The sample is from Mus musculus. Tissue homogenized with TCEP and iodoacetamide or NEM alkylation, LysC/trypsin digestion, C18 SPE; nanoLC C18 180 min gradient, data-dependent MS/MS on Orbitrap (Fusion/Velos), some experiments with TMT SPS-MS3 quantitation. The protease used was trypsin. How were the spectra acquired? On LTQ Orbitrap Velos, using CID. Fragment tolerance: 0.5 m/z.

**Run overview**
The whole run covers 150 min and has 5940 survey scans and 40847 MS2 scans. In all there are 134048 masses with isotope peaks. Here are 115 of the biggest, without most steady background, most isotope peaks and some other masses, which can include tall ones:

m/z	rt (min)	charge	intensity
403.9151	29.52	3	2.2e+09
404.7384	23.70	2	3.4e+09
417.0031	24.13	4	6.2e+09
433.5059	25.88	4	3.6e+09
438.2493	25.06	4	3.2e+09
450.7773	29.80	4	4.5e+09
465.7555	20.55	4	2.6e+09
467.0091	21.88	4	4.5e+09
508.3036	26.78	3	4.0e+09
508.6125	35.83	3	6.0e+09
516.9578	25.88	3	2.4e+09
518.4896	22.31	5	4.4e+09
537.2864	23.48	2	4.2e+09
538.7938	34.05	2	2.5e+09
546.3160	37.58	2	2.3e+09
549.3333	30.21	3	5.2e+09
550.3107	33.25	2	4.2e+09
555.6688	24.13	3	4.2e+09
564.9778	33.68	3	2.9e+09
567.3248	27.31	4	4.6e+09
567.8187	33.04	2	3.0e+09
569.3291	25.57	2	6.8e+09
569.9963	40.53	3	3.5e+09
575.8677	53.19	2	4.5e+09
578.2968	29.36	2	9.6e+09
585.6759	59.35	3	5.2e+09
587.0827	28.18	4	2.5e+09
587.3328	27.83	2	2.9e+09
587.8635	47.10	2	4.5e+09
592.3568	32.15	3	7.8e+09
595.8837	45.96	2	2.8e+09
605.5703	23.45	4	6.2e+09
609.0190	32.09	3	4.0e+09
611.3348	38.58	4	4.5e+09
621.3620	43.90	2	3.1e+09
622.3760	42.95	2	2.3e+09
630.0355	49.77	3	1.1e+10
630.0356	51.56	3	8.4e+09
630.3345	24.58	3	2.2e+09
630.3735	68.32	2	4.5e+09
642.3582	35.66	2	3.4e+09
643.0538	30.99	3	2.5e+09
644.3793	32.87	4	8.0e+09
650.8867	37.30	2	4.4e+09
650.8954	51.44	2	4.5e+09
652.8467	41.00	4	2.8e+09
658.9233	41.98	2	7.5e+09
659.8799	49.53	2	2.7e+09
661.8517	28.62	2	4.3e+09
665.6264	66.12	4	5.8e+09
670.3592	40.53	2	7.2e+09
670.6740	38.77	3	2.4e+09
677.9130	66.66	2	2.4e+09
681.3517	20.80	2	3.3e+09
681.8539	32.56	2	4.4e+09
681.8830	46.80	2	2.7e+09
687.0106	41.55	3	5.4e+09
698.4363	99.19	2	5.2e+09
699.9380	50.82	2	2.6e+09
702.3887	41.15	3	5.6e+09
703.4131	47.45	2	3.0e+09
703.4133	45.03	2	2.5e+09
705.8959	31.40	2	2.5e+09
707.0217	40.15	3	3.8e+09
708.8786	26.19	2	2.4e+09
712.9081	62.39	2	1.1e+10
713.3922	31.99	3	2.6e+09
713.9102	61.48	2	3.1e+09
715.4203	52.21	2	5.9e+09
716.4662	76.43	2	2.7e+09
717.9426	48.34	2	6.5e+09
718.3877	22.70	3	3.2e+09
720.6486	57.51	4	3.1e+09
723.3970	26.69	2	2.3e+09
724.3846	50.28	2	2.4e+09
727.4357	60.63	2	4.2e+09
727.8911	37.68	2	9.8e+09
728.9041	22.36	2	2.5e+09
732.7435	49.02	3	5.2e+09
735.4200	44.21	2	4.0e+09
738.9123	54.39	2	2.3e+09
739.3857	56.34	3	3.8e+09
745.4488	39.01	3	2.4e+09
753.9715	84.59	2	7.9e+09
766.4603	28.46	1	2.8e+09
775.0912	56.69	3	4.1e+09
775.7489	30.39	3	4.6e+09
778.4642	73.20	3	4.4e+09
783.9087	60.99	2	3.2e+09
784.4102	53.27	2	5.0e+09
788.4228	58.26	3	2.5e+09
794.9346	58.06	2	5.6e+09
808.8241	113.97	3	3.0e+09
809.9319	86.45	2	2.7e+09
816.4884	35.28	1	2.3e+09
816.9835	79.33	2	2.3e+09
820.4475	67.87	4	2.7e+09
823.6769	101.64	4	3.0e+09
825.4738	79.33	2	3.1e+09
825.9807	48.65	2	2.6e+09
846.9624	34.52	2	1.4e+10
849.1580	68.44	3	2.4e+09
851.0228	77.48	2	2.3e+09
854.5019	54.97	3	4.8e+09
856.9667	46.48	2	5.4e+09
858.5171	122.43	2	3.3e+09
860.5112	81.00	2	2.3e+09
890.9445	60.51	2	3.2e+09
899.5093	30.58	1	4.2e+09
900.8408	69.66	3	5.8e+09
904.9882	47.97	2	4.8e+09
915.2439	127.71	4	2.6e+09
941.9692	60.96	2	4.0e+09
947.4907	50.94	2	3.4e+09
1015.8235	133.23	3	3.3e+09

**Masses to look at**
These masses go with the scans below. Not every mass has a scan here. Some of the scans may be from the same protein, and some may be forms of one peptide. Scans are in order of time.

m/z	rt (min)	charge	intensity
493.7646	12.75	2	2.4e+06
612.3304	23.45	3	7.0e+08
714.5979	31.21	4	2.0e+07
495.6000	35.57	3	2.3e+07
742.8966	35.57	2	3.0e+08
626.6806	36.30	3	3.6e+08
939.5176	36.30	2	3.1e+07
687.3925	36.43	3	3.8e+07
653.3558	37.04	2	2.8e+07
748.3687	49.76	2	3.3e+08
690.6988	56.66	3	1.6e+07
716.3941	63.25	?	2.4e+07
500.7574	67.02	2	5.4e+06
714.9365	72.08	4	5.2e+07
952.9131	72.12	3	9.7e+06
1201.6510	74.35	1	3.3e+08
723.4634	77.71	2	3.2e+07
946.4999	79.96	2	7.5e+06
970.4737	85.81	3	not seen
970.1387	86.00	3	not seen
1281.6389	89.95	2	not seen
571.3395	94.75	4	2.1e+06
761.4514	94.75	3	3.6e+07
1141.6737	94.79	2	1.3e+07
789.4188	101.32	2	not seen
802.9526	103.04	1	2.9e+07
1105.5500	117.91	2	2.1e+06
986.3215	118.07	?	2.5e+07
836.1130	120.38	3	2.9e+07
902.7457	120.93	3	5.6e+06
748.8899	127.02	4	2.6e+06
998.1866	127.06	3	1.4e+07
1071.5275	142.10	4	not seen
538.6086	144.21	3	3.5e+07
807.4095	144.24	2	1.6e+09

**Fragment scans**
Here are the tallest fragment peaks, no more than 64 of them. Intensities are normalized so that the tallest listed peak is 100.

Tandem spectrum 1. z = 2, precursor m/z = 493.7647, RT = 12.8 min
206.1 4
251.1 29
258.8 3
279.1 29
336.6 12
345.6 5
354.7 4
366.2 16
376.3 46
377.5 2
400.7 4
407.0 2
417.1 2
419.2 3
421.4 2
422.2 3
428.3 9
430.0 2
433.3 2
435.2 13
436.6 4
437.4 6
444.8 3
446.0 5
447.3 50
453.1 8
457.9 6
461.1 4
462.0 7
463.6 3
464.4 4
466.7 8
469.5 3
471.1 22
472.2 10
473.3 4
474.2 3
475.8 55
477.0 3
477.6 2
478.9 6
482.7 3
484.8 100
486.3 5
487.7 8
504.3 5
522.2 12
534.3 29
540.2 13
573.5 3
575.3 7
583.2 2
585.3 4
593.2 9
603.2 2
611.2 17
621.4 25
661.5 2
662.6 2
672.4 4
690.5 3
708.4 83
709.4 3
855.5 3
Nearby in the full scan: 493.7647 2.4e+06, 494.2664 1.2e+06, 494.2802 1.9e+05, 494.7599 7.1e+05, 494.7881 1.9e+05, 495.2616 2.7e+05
Proposed peptide: MFSSSAK(tmt) [very high]
Peak identities:
376.3	y1
447.3	y2
534.3	y3
621.4	y4
708.4	y5
855.5	y6
428.3	y6 2+
279.1	b2
366.2	b3
453.1	b4
540.2	b5
611.2	b6
435.2	b4-H2O
522.2	b5-H2O
593.2	b6-H2O
251.1	a2
484.8	precursor-H2O 2+
377.5	y1 iso1
709.4	y5 iso1

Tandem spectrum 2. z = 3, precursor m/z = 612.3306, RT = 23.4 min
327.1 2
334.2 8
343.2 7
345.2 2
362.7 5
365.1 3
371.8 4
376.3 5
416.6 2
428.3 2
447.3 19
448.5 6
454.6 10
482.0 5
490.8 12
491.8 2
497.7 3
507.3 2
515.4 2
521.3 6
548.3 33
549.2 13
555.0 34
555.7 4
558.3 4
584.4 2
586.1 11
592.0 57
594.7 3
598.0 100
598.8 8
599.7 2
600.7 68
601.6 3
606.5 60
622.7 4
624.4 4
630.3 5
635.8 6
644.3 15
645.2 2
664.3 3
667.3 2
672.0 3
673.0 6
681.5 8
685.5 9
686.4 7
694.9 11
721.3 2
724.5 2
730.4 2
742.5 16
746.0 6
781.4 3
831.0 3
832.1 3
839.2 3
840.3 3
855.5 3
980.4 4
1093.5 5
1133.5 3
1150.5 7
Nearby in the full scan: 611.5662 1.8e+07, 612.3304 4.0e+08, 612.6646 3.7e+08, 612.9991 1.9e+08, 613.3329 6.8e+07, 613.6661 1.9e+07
Proposed peptide: no peptide assigned

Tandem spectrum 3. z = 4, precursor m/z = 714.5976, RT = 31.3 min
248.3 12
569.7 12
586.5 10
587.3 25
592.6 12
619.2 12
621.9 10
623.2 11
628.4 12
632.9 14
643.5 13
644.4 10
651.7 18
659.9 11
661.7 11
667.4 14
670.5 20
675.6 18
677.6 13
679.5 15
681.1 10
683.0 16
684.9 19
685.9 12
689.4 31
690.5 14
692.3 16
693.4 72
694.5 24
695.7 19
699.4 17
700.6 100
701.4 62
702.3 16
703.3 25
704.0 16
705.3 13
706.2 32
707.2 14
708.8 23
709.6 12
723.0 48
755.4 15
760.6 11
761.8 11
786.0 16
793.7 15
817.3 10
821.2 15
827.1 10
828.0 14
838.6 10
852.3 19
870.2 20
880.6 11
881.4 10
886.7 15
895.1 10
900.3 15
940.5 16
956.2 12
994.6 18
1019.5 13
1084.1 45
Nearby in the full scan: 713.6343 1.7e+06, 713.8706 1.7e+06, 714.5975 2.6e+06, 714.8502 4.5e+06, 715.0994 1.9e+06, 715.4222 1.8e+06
Proposed peptide: not identified

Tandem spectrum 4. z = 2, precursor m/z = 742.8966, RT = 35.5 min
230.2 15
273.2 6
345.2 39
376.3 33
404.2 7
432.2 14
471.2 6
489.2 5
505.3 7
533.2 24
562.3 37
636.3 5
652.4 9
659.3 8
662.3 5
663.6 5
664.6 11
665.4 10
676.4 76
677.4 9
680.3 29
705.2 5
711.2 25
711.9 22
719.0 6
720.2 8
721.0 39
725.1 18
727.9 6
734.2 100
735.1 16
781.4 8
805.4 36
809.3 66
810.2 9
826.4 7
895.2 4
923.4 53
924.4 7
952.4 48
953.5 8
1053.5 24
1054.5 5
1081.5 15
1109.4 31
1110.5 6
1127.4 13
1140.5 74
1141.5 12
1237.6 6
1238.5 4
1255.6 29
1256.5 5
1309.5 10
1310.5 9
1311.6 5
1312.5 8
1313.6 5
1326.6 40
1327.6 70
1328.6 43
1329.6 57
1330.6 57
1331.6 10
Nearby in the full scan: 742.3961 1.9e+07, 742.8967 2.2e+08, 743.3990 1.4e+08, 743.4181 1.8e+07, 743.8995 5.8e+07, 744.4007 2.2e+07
Proposed peptide: (tmt)-DSTFENWK(tmt) [very high]
Peak identities:
376.3	y1
562.3	y2
676.4	y3
805.4	y4
952.4	y5
1053.5	y6
1140.5	y7
345.2	b1
432.2	b2
533.2	b3
680.3	b4
809.3	b5
923.4	b6
1109.4	b7
659.3	y3-NH3
662.3	b4-H2O
404.2	a2
505.3	a3
781.4	a5
1081.5	a7
734.2	precursor-H2O 2+
677.4	y3 iso1
810.2	b5 iso1
924.4	b6 iso1
953.5	y5 iso1
1054.5	y6 iso1
1110.5	b7 iso1
1141.5	y7 iso1

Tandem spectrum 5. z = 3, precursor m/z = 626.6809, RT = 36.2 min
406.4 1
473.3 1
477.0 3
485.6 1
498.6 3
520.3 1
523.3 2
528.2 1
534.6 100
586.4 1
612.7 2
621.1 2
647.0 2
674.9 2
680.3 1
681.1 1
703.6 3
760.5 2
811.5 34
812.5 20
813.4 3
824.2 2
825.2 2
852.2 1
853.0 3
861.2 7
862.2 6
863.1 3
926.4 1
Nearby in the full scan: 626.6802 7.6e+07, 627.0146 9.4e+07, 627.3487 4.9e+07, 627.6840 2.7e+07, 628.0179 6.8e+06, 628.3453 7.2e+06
Proposed peptide: (tmt)-GPRPWEDPQLLQGR [very high]
Peak identities:
811.5	y7
477.0	b6 2+
534.6	b7 2+
647.0	b9 2+
703.6	b10 2+
812.5	y7 iso1

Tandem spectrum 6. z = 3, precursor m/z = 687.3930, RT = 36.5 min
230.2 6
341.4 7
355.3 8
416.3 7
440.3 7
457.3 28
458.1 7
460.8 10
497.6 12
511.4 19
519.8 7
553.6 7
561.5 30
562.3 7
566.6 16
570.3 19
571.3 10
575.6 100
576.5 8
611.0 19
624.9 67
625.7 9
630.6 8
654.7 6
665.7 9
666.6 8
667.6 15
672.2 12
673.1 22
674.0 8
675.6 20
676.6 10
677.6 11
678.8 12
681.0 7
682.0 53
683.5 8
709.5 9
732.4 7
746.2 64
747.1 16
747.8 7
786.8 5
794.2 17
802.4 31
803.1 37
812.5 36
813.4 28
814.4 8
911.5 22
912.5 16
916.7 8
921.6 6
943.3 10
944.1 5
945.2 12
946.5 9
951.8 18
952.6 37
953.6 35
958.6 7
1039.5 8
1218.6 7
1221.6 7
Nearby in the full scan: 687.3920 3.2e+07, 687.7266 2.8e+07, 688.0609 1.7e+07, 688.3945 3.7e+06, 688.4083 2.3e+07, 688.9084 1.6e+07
Proposed peptide: no peptide assigned

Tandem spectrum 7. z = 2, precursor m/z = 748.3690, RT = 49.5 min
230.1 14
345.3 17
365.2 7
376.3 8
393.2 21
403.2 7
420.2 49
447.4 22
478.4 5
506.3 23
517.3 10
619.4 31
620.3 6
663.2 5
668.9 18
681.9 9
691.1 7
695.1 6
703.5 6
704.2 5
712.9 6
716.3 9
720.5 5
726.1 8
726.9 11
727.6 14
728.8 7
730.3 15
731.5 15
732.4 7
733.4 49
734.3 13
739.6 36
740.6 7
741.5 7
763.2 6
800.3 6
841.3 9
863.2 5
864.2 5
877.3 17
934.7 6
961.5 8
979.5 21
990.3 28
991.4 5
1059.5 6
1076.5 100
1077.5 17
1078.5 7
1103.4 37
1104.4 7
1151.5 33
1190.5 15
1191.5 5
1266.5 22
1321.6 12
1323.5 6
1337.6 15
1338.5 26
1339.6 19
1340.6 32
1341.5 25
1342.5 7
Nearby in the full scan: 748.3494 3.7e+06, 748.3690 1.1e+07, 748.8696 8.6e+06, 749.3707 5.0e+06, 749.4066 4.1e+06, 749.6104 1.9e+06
Proposed peptide: (tmt)-YLLNC(nem)DNMR [very high]
Peak identities:
420.2	y3
763.2	y5
877.3	y6
990.3	y7
1103.4	y8
393.2	b1
506.3	b2
619.4	b3
733.4	b4
961.5	b5
1076.5	b6
1190.5	b7
1321.6	b8
403.2	y3-NH3
716.3	b4-NH3
1059.5	b6-NH3
365.2	a1
739.6	precursor-H2O 2+
620.3	b3 iso1
734.3	b4 iso1
991.4	y7 iso1
1077.5	b6 iso1
1104.4	y8 iso1
1191.5	b7 iso1

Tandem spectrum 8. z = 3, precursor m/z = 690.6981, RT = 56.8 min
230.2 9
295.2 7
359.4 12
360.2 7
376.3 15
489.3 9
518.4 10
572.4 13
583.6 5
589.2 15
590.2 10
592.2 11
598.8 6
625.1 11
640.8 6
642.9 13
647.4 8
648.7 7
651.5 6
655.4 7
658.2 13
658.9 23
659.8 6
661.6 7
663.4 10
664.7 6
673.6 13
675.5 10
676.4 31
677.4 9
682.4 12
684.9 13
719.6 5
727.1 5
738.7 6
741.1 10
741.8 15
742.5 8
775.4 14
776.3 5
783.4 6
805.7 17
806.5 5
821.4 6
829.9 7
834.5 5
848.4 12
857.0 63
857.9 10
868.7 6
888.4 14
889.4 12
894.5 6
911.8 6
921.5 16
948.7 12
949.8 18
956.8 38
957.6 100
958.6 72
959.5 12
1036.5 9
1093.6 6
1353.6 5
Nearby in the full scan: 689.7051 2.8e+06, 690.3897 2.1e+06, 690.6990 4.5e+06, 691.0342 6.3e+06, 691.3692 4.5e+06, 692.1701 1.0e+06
Proposed peptide: (tmt)-ETEWLFGMEEGRK(tmt) [very high]
Peak identities:
376.3	y1
592.2	y8 2+
648.7	y9 2+
775.4	b4
888.4	b5
676.4	b9 2+
572.4	y3-NH3
518.4	y7 2+ or b6 2+
589.2	b3 or y3
741.1	b10 2+ or y10 2+
684.9	precursor-H2O 3+
776.3	b4 iso1

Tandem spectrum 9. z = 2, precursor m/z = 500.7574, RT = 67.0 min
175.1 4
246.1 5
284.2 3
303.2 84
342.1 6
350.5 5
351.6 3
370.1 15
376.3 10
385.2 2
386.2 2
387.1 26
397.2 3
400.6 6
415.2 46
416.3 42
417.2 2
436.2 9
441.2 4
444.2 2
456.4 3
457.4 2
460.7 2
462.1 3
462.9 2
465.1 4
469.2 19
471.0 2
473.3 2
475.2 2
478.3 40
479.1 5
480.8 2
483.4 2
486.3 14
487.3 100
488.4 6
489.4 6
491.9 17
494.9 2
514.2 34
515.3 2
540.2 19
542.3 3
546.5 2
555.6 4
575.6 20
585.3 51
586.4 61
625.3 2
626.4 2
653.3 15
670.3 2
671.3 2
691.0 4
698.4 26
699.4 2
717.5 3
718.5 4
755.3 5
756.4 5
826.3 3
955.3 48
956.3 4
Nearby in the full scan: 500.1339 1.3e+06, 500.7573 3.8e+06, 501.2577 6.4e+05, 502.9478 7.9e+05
Proposed peptide: C(nem)WVALGAR [very high]
Peak identities:
175.1	y1
246.1	y2
303.2	y3
416.3	y4
487.3	y5
586.4	y6
415.2	b2
514.2	b3
585.3	b4
698.4	b5
826.3	b7
397.2	b2-H2O
387.1	a2
486.3	a3
670.3	a5
491.9	precursor-H2O 2+
417.2	y4 iso1
488.4	y5 iso1
515.3	b3 iso1
699.4	b5 iso1

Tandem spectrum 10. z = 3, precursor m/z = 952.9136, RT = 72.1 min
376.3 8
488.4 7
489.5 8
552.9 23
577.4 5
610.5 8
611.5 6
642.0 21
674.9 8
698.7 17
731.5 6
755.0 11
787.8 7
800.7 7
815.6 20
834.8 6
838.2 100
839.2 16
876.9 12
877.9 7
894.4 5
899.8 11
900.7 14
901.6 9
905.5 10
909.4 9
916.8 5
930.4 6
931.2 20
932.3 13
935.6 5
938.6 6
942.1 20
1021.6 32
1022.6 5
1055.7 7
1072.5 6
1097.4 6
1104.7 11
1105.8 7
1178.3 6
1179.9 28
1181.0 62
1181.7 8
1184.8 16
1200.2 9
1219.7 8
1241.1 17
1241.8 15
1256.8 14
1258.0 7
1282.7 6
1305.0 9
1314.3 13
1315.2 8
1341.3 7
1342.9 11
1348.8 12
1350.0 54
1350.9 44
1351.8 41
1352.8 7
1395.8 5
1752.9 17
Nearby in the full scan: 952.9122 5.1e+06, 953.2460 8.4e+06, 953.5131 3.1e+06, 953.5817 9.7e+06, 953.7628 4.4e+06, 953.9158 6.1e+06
Proposed peptide: (tmt)-DIK(tmt)PQLELIEDEEK(tmt)LK(tmt) [very high]
Peak identities:
376.3	y1
489.5	y2
1104.7	y5
552.9	y5 2+
1219.7	y6
610.5	y6 2+
1348.8	y7
674.9	y7 2+
731.5	y8 2+
909.4	y11 2+
1021.6	y13 2+
1200.2	y14 2+
800.7	y14 3+
1256.8	y15 2+
838.2	y15 3+
815.6	b3
577.4	b6 2+
1282.7	b7
642.0	b7 2+
1395.8	b8
698.7	b8 2+
755.0	b9 2+
1752.9	b11
876.9	b11 2+
1184.8	b14 2+
1241.1	b15 2+
1105.8	y5 iso1

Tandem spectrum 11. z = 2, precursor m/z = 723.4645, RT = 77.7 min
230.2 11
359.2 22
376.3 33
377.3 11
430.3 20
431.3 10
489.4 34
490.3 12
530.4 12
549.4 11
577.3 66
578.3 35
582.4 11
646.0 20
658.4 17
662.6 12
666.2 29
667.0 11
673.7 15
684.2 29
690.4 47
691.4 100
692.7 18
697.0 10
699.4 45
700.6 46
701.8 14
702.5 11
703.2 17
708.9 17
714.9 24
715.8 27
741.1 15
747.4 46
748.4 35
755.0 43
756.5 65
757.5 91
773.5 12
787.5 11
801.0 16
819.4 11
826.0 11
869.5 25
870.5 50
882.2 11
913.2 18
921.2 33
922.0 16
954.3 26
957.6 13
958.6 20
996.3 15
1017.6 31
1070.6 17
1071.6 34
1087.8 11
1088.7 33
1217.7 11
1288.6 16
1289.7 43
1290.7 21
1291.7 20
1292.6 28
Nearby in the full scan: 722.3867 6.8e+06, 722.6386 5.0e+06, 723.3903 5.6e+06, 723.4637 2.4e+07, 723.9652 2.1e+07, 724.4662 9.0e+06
Proposed peptide: (tmt)-EAFLGPILK(tmt) [very high]
Peak identities:
376.3	y1
489.4	y2
699.4	y4
756.5	y5
869.5	y6
1087.8	y8
359.2	b1
430.3	b2
577.3	b3
690.4	b4
747.4	b5
957.6	b7
1070.6	b8
549.4	a3
377.3	y1 iso1
490.3	y2 iso1

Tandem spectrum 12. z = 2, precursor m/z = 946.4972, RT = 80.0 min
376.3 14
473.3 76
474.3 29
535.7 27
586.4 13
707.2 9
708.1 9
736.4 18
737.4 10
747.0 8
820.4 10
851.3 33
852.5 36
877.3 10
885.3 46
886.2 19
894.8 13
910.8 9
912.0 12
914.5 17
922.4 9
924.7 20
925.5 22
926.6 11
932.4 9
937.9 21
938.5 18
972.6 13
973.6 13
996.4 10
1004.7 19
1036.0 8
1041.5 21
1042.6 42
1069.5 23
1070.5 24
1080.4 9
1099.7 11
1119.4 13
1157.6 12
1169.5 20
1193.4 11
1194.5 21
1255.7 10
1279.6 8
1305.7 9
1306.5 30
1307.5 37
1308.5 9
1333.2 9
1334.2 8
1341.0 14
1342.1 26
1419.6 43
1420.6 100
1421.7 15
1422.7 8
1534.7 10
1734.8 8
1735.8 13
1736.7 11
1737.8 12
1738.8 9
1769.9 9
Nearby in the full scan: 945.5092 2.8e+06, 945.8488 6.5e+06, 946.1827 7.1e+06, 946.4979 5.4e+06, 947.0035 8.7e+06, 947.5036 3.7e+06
Proposed peptide: (tmt)-ETFEDC(nem)NLLPK(tmt) [high]
Peak identities:
376.3	y1
473.3	y2
586.4	y3
1041.5	y6
736.4	b4
851.3	b5
1193.4	b7
1306.5	b8
1419.6	b9
474.3	y2 iso1
737.4	b4 iso1

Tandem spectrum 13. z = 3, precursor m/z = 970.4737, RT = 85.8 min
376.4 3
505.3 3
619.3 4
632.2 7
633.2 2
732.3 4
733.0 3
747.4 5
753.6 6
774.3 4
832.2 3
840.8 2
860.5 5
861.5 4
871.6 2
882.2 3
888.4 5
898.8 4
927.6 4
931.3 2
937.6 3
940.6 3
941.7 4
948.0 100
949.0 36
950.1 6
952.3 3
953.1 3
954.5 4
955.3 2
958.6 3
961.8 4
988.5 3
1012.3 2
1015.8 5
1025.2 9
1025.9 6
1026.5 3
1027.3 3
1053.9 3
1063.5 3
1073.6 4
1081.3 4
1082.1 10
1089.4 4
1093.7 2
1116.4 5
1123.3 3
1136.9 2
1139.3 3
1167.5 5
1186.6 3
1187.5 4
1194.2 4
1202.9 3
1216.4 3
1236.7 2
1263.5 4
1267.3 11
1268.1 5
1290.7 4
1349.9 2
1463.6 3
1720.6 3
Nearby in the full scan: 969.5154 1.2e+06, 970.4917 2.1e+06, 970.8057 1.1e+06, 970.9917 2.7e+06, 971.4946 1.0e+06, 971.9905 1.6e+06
Proposed peptide: (tmt)-DMVAQC(nem)ESNMSELQQLQNEK(tmt) at M+1 [high]
Peak identities:
376.4	y1
505.3	y2
619.3	y3
747.4	y4
860.5	y5
988.5	y6
1116.4	y7
1167.5	y17 2+
774.3	b5
1463.6	b10
732.3	b10 2+
1025.2	b15 2+
1267.3	b19 2+
861.5	y5 iso1

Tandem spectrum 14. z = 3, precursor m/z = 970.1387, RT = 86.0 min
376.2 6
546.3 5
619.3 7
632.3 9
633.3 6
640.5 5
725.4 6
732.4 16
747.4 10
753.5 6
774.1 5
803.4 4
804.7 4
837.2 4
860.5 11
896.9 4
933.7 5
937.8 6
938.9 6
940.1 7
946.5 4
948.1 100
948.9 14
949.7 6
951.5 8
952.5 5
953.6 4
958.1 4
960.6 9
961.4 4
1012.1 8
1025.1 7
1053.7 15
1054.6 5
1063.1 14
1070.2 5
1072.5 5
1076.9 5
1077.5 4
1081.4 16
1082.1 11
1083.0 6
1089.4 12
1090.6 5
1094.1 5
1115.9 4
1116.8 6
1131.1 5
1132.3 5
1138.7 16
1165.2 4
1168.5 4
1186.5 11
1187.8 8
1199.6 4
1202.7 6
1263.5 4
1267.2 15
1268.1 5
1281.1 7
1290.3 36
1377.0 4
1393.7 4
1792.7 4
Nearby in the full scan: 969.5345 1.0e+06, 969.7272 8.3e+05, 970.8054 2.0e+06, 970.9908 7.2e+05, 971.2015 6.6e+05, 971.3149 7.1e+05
Proposed peptide: (tmt)-DMVAQC(nem)ESNMSELQQLQNEK(tmt) [high]
Peak identities:
376.2	y1
619.3	y3
747.4	y4
860.5	y5
1116.8	y7
1132.3	y16 2+
732.4	b10 2+
1792.7	b13
896.9	b13 2+
1025.1	b15 2+
1081.4	b16 2+
1202.7	b18 2+
1267.2	b19 2+
1072.5	b16-H2O 2+

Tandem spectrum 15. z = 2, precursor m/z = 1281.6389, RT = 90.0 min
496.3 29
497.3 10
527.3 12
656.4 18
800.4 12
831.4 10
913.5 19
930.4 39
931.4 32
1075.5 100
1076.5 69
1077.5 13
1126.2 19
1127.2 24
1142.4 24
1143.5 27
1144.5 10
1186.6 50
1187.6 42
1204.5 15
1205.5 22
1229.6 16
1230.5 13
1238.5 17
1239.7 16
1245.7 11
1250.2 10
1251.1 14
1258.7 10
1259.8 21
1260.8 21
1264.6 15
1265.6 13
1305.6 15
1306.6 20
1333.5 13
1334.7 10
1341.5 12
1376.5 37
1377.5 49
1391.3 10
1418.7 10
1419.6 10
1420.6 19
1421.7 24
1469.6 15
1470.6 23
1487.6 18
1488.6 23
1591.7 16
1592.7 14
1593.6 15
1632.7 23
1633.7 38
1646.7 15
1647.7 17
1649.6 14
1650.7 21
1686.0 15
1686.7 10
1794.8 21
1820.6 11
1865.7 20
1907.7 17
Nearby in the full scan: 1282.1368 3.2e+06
Proposed peptide: (tmt)-ALIESGLGTDFSPDVGYN(deam)GYTR [high]
Peak identities:
496.3	y4
831.4	y7
930.4	y8
1142.4	y10
1229.6	y11
1376.5	y12
1649.6	y15
1075.5	y20 2+
527.3	b3
656.4	b4
800.4	b6
913.5	b7
1186.6	b10
1333.5	b11
1420.6	b12
1632.7	b14
497.3	y4 iso1
1187.6	b10 iso1
1230.5	y11 iso1
1334.7	b11 iso1

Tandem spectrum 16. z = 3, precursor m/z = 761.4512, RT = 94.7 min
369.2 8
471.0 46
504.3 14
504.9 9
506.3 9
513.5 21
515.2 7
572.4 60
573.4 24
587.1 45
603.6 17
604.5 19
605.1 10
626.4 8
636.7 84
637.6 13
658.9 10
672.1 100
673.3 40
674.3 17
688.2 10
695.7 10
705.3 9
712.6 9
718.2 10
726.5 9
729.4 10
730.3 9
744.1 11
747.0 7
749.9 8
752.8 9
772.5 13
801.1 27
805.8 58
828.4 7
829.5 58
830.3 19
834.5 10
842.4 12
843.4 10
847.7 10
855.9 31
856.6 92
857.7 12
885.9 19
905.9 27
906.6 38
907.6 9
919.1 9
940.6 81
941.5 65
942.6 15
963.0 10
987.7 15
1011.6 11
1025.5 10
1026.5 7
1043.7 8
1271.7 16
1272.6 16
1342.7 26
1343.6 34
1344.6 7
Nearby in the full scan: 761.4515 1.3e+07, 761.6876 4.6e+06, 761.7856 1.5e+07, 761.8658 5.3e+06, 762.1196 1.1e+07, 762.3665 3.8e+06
Proposed peptide: (tmt)-NGNPLNSVFVAPAVTPVK(tmt) [very high]
Peak identities:
572.4	y3
772.5	y5
940.6	y7
471.0	y7 2+
1011.6	y8
506.3	y8 2+
515.2	b3
1025.5	b8
587.1	b9 2+
1271.7	b10
636.7	b10 2+
1342.7	b11
672.1	b11 2+
805.8	b14 2+
855.9	b15 2+
747.0	b13-H2O 2+
573.4	y3 iso1
1026.5	b8 iso1
1272.6	b10 iso1

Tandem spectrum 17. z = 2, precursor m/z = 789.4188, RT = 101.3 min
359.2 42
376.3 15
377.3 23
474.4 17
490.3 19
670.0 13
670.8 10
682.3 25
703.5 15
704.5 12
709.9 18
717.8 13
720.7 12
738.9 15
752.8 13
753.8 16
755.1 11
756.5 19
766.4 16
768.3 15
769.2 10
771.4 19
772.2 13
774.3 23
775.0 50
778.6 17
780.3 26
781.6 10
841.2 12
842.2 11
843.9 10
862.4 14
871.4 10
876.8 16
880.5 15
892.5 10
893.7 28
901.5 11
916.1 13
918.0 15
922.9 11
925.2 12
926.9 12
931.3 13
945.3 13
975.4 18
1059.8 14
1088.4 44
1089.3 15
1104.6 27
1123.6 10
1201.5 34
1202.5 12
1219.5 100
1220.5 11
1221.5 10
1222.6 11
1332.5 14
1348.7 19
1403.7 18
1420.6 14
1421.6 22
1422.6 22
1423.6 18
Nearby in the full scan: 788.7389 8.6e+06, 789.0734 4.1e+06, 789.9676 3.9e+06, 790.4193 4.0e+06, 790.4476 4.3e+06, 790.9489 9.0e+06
Proposed peptide: (tmt)-FLGSC(nem)LEDLAR [very high]
Peak identities:
359.2	y3
474.4	y4
1088.4	y9
1201.5	y10
377.3	b1
490.3	b2
862.4	b5
975.4	b6
1104.6	b7
1219.5	b8
1403.7	b10
780.3	precursor-H2O 2+
1089.3	y9 iso1
1202.5	y10 iso1
1220.5	b8 iso1

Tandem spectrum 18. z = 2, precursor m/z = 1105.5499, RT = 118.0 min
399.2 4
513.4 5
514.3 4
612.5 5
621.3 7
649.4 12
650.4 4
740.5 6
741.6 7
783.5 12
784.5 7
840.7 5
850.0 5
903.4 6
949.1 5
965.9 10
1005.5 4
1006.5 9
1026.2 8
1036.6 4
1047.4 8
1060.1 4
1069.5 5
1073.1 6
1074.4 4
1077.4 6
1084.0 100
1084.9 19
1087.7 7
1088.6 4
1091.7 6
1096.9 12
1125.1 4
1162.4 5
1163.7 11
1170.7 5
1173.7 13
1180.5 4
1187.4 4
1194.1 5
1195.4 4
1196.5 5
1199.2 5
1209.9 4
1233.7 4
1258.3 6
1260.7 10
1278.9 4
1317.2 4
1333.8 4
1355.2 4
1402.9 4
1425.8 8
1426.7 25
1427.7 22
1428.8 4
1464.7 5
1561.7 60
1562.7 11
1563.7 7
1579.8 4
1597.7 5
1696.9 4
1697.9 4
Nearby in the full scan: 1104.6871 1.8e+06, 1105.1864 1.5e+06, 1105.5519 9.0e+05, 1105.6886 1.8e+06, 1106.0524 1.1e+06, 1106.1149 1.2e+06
Proposed peptide: C(nem)GILHPGEDFLC(nem)LEGK(tmt) [low] / C(nem)GIIHPGEDFLC(nem)LEGK(tmt) [low]
Mass alone cannot separate the I and L versions.
Peak identities (best match):
903.4	y5
1163.7	y7
1464.7	y10
1561.7	y11
850.0	y12 2+
399.2	b3
649.4	b5
1047.4	b9
1260.7	y8-H2O
621.3	a5
650.4	b5 iso1
1562.7	y11 iso1

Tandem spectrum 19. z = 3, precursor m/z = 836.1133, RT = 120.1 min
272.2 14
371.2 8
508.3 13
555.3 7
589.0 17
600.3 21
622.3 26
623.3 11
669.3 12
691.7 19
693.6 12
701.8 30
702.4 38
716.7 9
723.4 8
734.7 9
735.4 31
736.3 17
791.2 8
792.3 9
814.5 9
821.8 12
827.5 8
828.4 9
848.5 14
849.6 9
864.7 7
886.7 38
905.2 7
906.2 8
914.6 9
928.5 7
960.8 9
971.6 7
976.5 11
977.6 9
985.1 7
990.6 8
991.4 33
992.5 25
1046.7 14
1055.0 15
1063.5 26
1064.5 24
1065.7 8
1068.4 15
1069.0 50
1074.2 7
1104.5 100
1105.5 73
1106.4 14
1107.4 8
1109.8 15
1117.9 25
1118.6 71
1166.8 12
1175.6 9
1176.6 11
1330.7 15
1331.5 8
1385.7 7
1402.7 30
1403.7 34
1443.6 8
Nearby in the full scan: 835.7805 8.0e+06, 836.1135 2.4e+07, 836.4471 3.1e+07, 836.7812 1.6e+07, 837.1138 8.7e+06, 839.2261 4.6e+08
Proposed peptide: (tmt)-NNAAC(nem)YLPEISQLLNHVPR [very high]
Peak identities:
272.2	y2
371.2	y3
508.3	y4
622.3	y5
735.4	y6
848.5	y7
976.5	y8
1063.5	y9
1176.6	y10
589.0	y10 2+
1402.7	y12
702.4	y12 2+
600.3	b4
828.4	b5
991.4	b6
1104.5	b7
1330.7	b9
1443.6	b10
886.7	b13 2+
1069.0	b16 2+
1118.6	b17 2+
1166.8	b18 2+
1385.7	y12-NH3
623.3	y5 iso1
736.3	y6 iso1
849.6	y7 iso1
992.5	b6 iso1
1105.5	b7 iso1
1331.5	b9 iso1

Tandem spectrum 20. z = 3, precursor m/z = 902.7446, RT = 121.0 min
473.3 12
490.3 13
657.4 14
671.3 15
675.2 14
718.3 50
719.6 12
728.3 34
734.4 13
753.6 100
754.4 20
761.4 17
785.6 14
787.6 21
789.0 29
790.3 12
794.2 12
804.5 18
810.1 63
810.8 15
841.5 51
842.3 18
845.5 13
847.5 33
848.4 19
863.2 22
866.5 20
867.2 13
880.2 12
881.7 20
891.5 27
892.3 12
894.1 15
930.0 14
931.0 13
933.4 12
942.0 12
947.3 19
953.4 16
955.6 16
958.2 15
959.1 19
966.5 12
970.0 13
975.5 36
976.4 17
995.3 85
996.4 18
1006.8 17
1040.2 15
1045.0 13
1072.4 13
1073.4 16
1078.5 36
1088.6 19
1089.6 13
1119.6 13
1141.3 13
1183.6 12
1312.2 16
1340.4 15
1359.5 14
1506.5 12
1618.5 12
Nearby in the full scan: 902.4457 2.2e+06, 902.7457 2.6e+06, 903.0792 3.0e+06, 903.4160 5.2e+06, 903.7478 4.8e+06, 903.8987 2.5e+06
Proposed peptide: (tmt)-C(nem)NC(nem)DC(nem)TNFLLQEC(nem)NK(tmt) [high]
Peak identities:
490.3	y2
718.3	y3
847.5	y4
975.5	y5
1088.6	y6
675.2	y8 2+
753.6	b8 2+
1618.5	b9
810.1	b9 2+
866.5	b10 2+
995.3	b12 2+
473.3	y2-NH3
848.4	y4 iso1
976.4	y5 iso1
1089.6	y6 iso1

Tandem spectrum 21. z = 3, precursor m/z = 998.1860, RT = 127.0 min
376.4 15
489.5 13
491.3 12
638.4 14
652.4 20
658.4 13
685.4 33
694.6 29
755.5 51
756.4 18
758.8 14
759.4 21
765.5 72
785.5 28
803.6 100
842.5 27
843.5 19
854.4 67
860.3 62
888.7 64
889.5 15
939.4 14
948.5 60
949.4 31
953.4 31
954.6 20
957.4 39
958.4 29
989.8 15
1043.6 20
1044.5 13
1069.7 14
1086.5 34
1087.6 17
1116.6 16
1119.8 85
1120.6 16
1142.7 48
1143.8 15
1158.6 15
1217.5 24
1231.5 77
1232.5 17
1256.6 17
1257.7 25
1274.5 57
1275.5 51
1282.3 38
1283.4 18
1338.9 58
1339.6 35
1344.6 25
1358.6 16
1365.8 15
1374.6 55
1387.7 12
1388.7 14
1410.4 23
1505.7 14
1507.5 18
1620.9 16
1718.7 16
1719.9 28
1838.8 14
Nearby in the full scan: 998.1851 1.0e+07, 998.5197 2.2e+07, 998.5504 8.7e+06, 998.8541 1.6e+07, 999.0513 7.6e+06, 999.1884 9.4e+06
Proposed peptide: (tmt)-EAQVQYPLQTFAIGMEDSPDLLAAR [very high]
Peak identities:
658.4	y6
755.5	y7
842.5	y8
957.4	y9
1086.5	y10
1217.5	y11
1274.5	y12
854.4	y16 2+
785.5	b5
948.5	b6
1158.6	b8
1718.7	b13
860.3	b13 2+
888.7	b14 2+
1119.8	b18 2+
1338.9	b22 2+
1374.6	b23 2+
939.4	y9-H2O
694.6	y13 2+ or b10 2+
803.6	y15 2+ or b12 2+
1282.3	y23 2+ or b21 2+
1387.7	y13 or b10
756.4	y7 iso1
843.5	y8 iso1
949.4	b6 iso1
958.4	y9 iso1
1087.6	y10 iso1
1275.5	y12 iso1

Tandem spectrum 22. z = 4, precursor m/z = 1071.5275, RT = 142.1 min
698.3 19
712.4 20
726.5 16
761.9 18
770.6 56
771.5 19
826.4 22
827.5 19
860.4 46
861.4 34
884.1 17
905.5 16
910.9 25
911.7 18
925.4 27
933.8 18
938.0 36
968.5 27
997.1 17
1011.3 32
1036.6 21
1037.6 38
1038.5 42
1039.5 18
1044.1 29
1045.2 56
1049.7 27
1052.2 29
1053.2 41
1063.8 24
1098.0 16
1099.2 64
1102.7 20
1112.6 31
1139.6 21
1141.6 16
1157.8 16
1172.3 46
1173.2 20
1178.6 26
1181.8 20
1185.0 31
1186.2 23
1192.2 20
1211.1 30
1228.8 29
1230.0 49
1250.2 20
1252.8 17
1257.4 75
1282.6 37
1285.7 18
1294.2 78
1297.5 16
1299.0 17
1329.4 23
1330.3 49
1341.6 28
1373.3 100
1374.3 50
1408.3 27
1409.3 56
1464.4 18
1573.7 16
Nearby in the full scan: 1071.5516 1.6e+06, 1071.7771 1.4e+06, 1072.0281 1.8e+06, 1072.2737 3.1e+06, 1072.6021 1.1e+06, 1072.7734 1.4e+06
Proposed peptide: (tmt)-STFFNVLTNSQASAENFPFC(nem)TIDPNESRVPVPDER [high]
Peak identities:
1297.5	y11
1172.3	y19 2+
1329.4	y22 2+
1408.3	y24 2+
826.4	b5
925.4	b6
1038.5	b7
1139.6	b8
1036.6	y9-H2O
1157.8	b19-H2O 2+
712.4	y6 or b4
1039.5	b7 iso1

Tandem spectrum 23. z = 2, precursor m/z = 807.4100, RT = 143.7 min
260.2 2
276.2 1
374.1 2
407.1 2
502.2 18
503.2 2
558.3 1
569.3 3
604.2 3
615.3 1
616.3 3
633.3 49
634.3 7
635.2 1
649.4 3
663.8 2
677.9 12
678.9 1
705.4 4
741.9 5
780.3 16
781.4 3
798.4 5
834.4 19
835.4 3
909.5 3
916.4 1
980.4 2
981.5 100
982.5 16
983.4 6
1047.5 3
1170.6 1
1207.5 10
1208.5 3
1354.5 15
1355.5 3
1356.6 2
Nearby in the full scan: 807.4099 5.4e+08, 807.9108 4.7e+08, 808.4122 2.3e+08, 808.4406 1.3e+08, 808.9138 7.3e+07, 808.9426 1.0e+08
Proposed peptide: (tmt)-DVNFEFPEFQL [very high]
Peak identities:
260.2	y2
407.1	y3
633.3	y5
780.3	y6
909.5	y7
558.3	b3
705.4	b4
834.4	b5
981.5	b6
1207.5	b8
1354.5	b9
615.3	y5-H2O
616.3	y5-NH3
798.4	precursor-H2O 2+
634.3	y5 iso1
781.4	y6 iso1
835.4	b5 iso1
982.5	b6 iso1
1208.5	b8 iso1
1355.5	b9 iso1

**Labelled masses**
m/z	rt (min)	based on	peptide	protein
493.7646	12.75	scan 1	MFSSSAK(tmt)	Rps7
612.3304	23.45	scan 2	no label	-
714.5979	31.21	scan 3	no label	-
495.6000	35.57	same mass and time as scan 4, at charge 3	(tmt)-DSTFENWK(tmt)	S2bpcox16
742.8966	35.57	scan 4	(tmt)-DSTFENWK(tmt)	S2bpcox16
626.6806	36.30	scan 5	(tmt)-GPRPWEDPQLLQGR	S2bpcox16
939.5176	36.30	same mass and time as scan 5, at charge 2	(tmt)-GPRPWEDPQLLQGR	S2bpcox16
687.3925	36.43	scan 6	no label	-
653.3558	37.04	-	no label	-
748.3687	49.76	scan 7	(tmt)-YLLNC(nem)DNMR	Pitrm1
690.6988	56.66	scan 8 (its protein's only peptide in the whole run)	(tmt)-ETEWLFGMEEGRK(tmt)	Mettl13 (rests on one peptide)
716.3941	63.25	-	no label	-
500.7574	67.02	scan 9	C(nem)WVALGAR	Mogs
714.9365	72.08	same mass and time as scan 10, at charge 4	(tmt)-DIK(tmt)PQLELIEDEEK(tmt)LK(tmt)	Map1b
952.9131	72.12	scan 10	(tmt)-DIK(tmt)PQLELIEDEEK(tmt)LK(tmt)	Map1b
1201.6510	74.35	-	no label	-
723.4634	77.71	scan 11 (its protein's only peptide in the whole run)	(tmt)-EAFLGPILK(tmt)	Noc2l (rests on one peptide)
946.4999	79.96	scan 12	(tmt)-ETFEDC(nem)NLLPK(tmt)	Asns
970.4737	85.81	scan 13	(tmt)-DMVAQC(nem)ESNMSELQQLQNEK(tmt) at M+1	Stk10
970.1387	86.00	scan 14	(tmt)-DMVAQC(nem)ESNMSELQQLQNEK(tmt)	Stk10
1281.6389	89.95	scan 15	(tmt)-ALIESGLGTDFSPDVGYN(deam)GYTR	Pitrm1
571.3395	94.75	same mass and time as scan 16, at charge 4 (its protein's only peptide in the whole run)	(tmt)-NGNPLNSVFVAPAVTPVK(tmt)	Smpdl3a (rests on one peptide)
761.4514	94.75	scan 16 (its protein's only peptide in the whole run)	(tmt)-NGNPLNSVFVAPAVTPVK(tmt)	Smpdl3a (rests on one peptide)
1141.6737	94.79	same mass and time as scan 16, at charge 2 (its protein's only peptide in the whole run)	(tmt)-NGNPLNSVFVAPAVTPVK(tmt)	Smpdl3a (rests on one peptide)
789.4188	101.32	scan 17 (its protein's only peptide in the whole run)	(tmt)-FLGSC(nem)LEDLAR	Zcchc2 (rests on one peptide)
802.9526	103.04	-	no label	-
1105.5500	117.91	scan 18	C(nem)GILHPGEDFLC(nem)LEGK(tmt) (I or L uncertain)	Atp2b1 (or a close relative)
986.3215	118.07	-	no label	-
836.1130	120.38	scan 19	(tmt)-NNAAC(nem)YLPEISQLLNHVPR	Adck1
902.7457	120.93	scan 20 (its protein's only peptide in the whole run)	(tmt)-C(nem)NC(nem)DC(nem)TNFLLQEC(nem)NK(tmt)	Med24 (rests on one peptide)
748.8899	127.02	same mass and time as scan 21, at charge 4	(tmt)-EAQVQYPLQTFAIGMEDSPDLLAAR	Asns
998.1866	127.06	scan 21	(tmt)-EAQVQYPLQTFAIGMEDSPDLLAAR	Asns
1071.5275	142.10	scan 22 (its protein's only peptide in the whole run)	(tmt)-STFFNVLTNSQASAENFPFC(nem)TIDPNESRVPVPDER	Ola1 (rests on one peptide)
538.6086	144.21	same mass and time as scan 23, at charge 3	(tmt)-DVNFEFPEFQL	Rps7
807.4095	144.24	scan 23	(tmt)-DVNFEFPEFQL	Rps7

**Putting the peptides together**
- Scans 1 and 23: 2 peptides of Small ribosomal subunit protein eS7 (Rps7, P62082). These scans cover residues 1-7 and 184-194 of its 194 residues.
- Scans 4 and 5: 2 peptides of Cytochrome c oxidase assembly protein COX16 homolog, mitochondrial (S2bpcox16, E9PVN6). These scans cover residues 148-155 and 159-172 of its 182 residues.
- Scans 7 and 15: 2 peptides of Presequence protease, mitochondrial (Pitrm1, Q8K411). These scans cover residues 364-385 and 771-779 of its 1036 residues.
- Scans 12 and 21: 2 peptides of Asparagine synthetase [glutamine-hydrolyzing] (Asns, Q61024). These scans cover residues 276-300 and 450-460 of its 561 residues.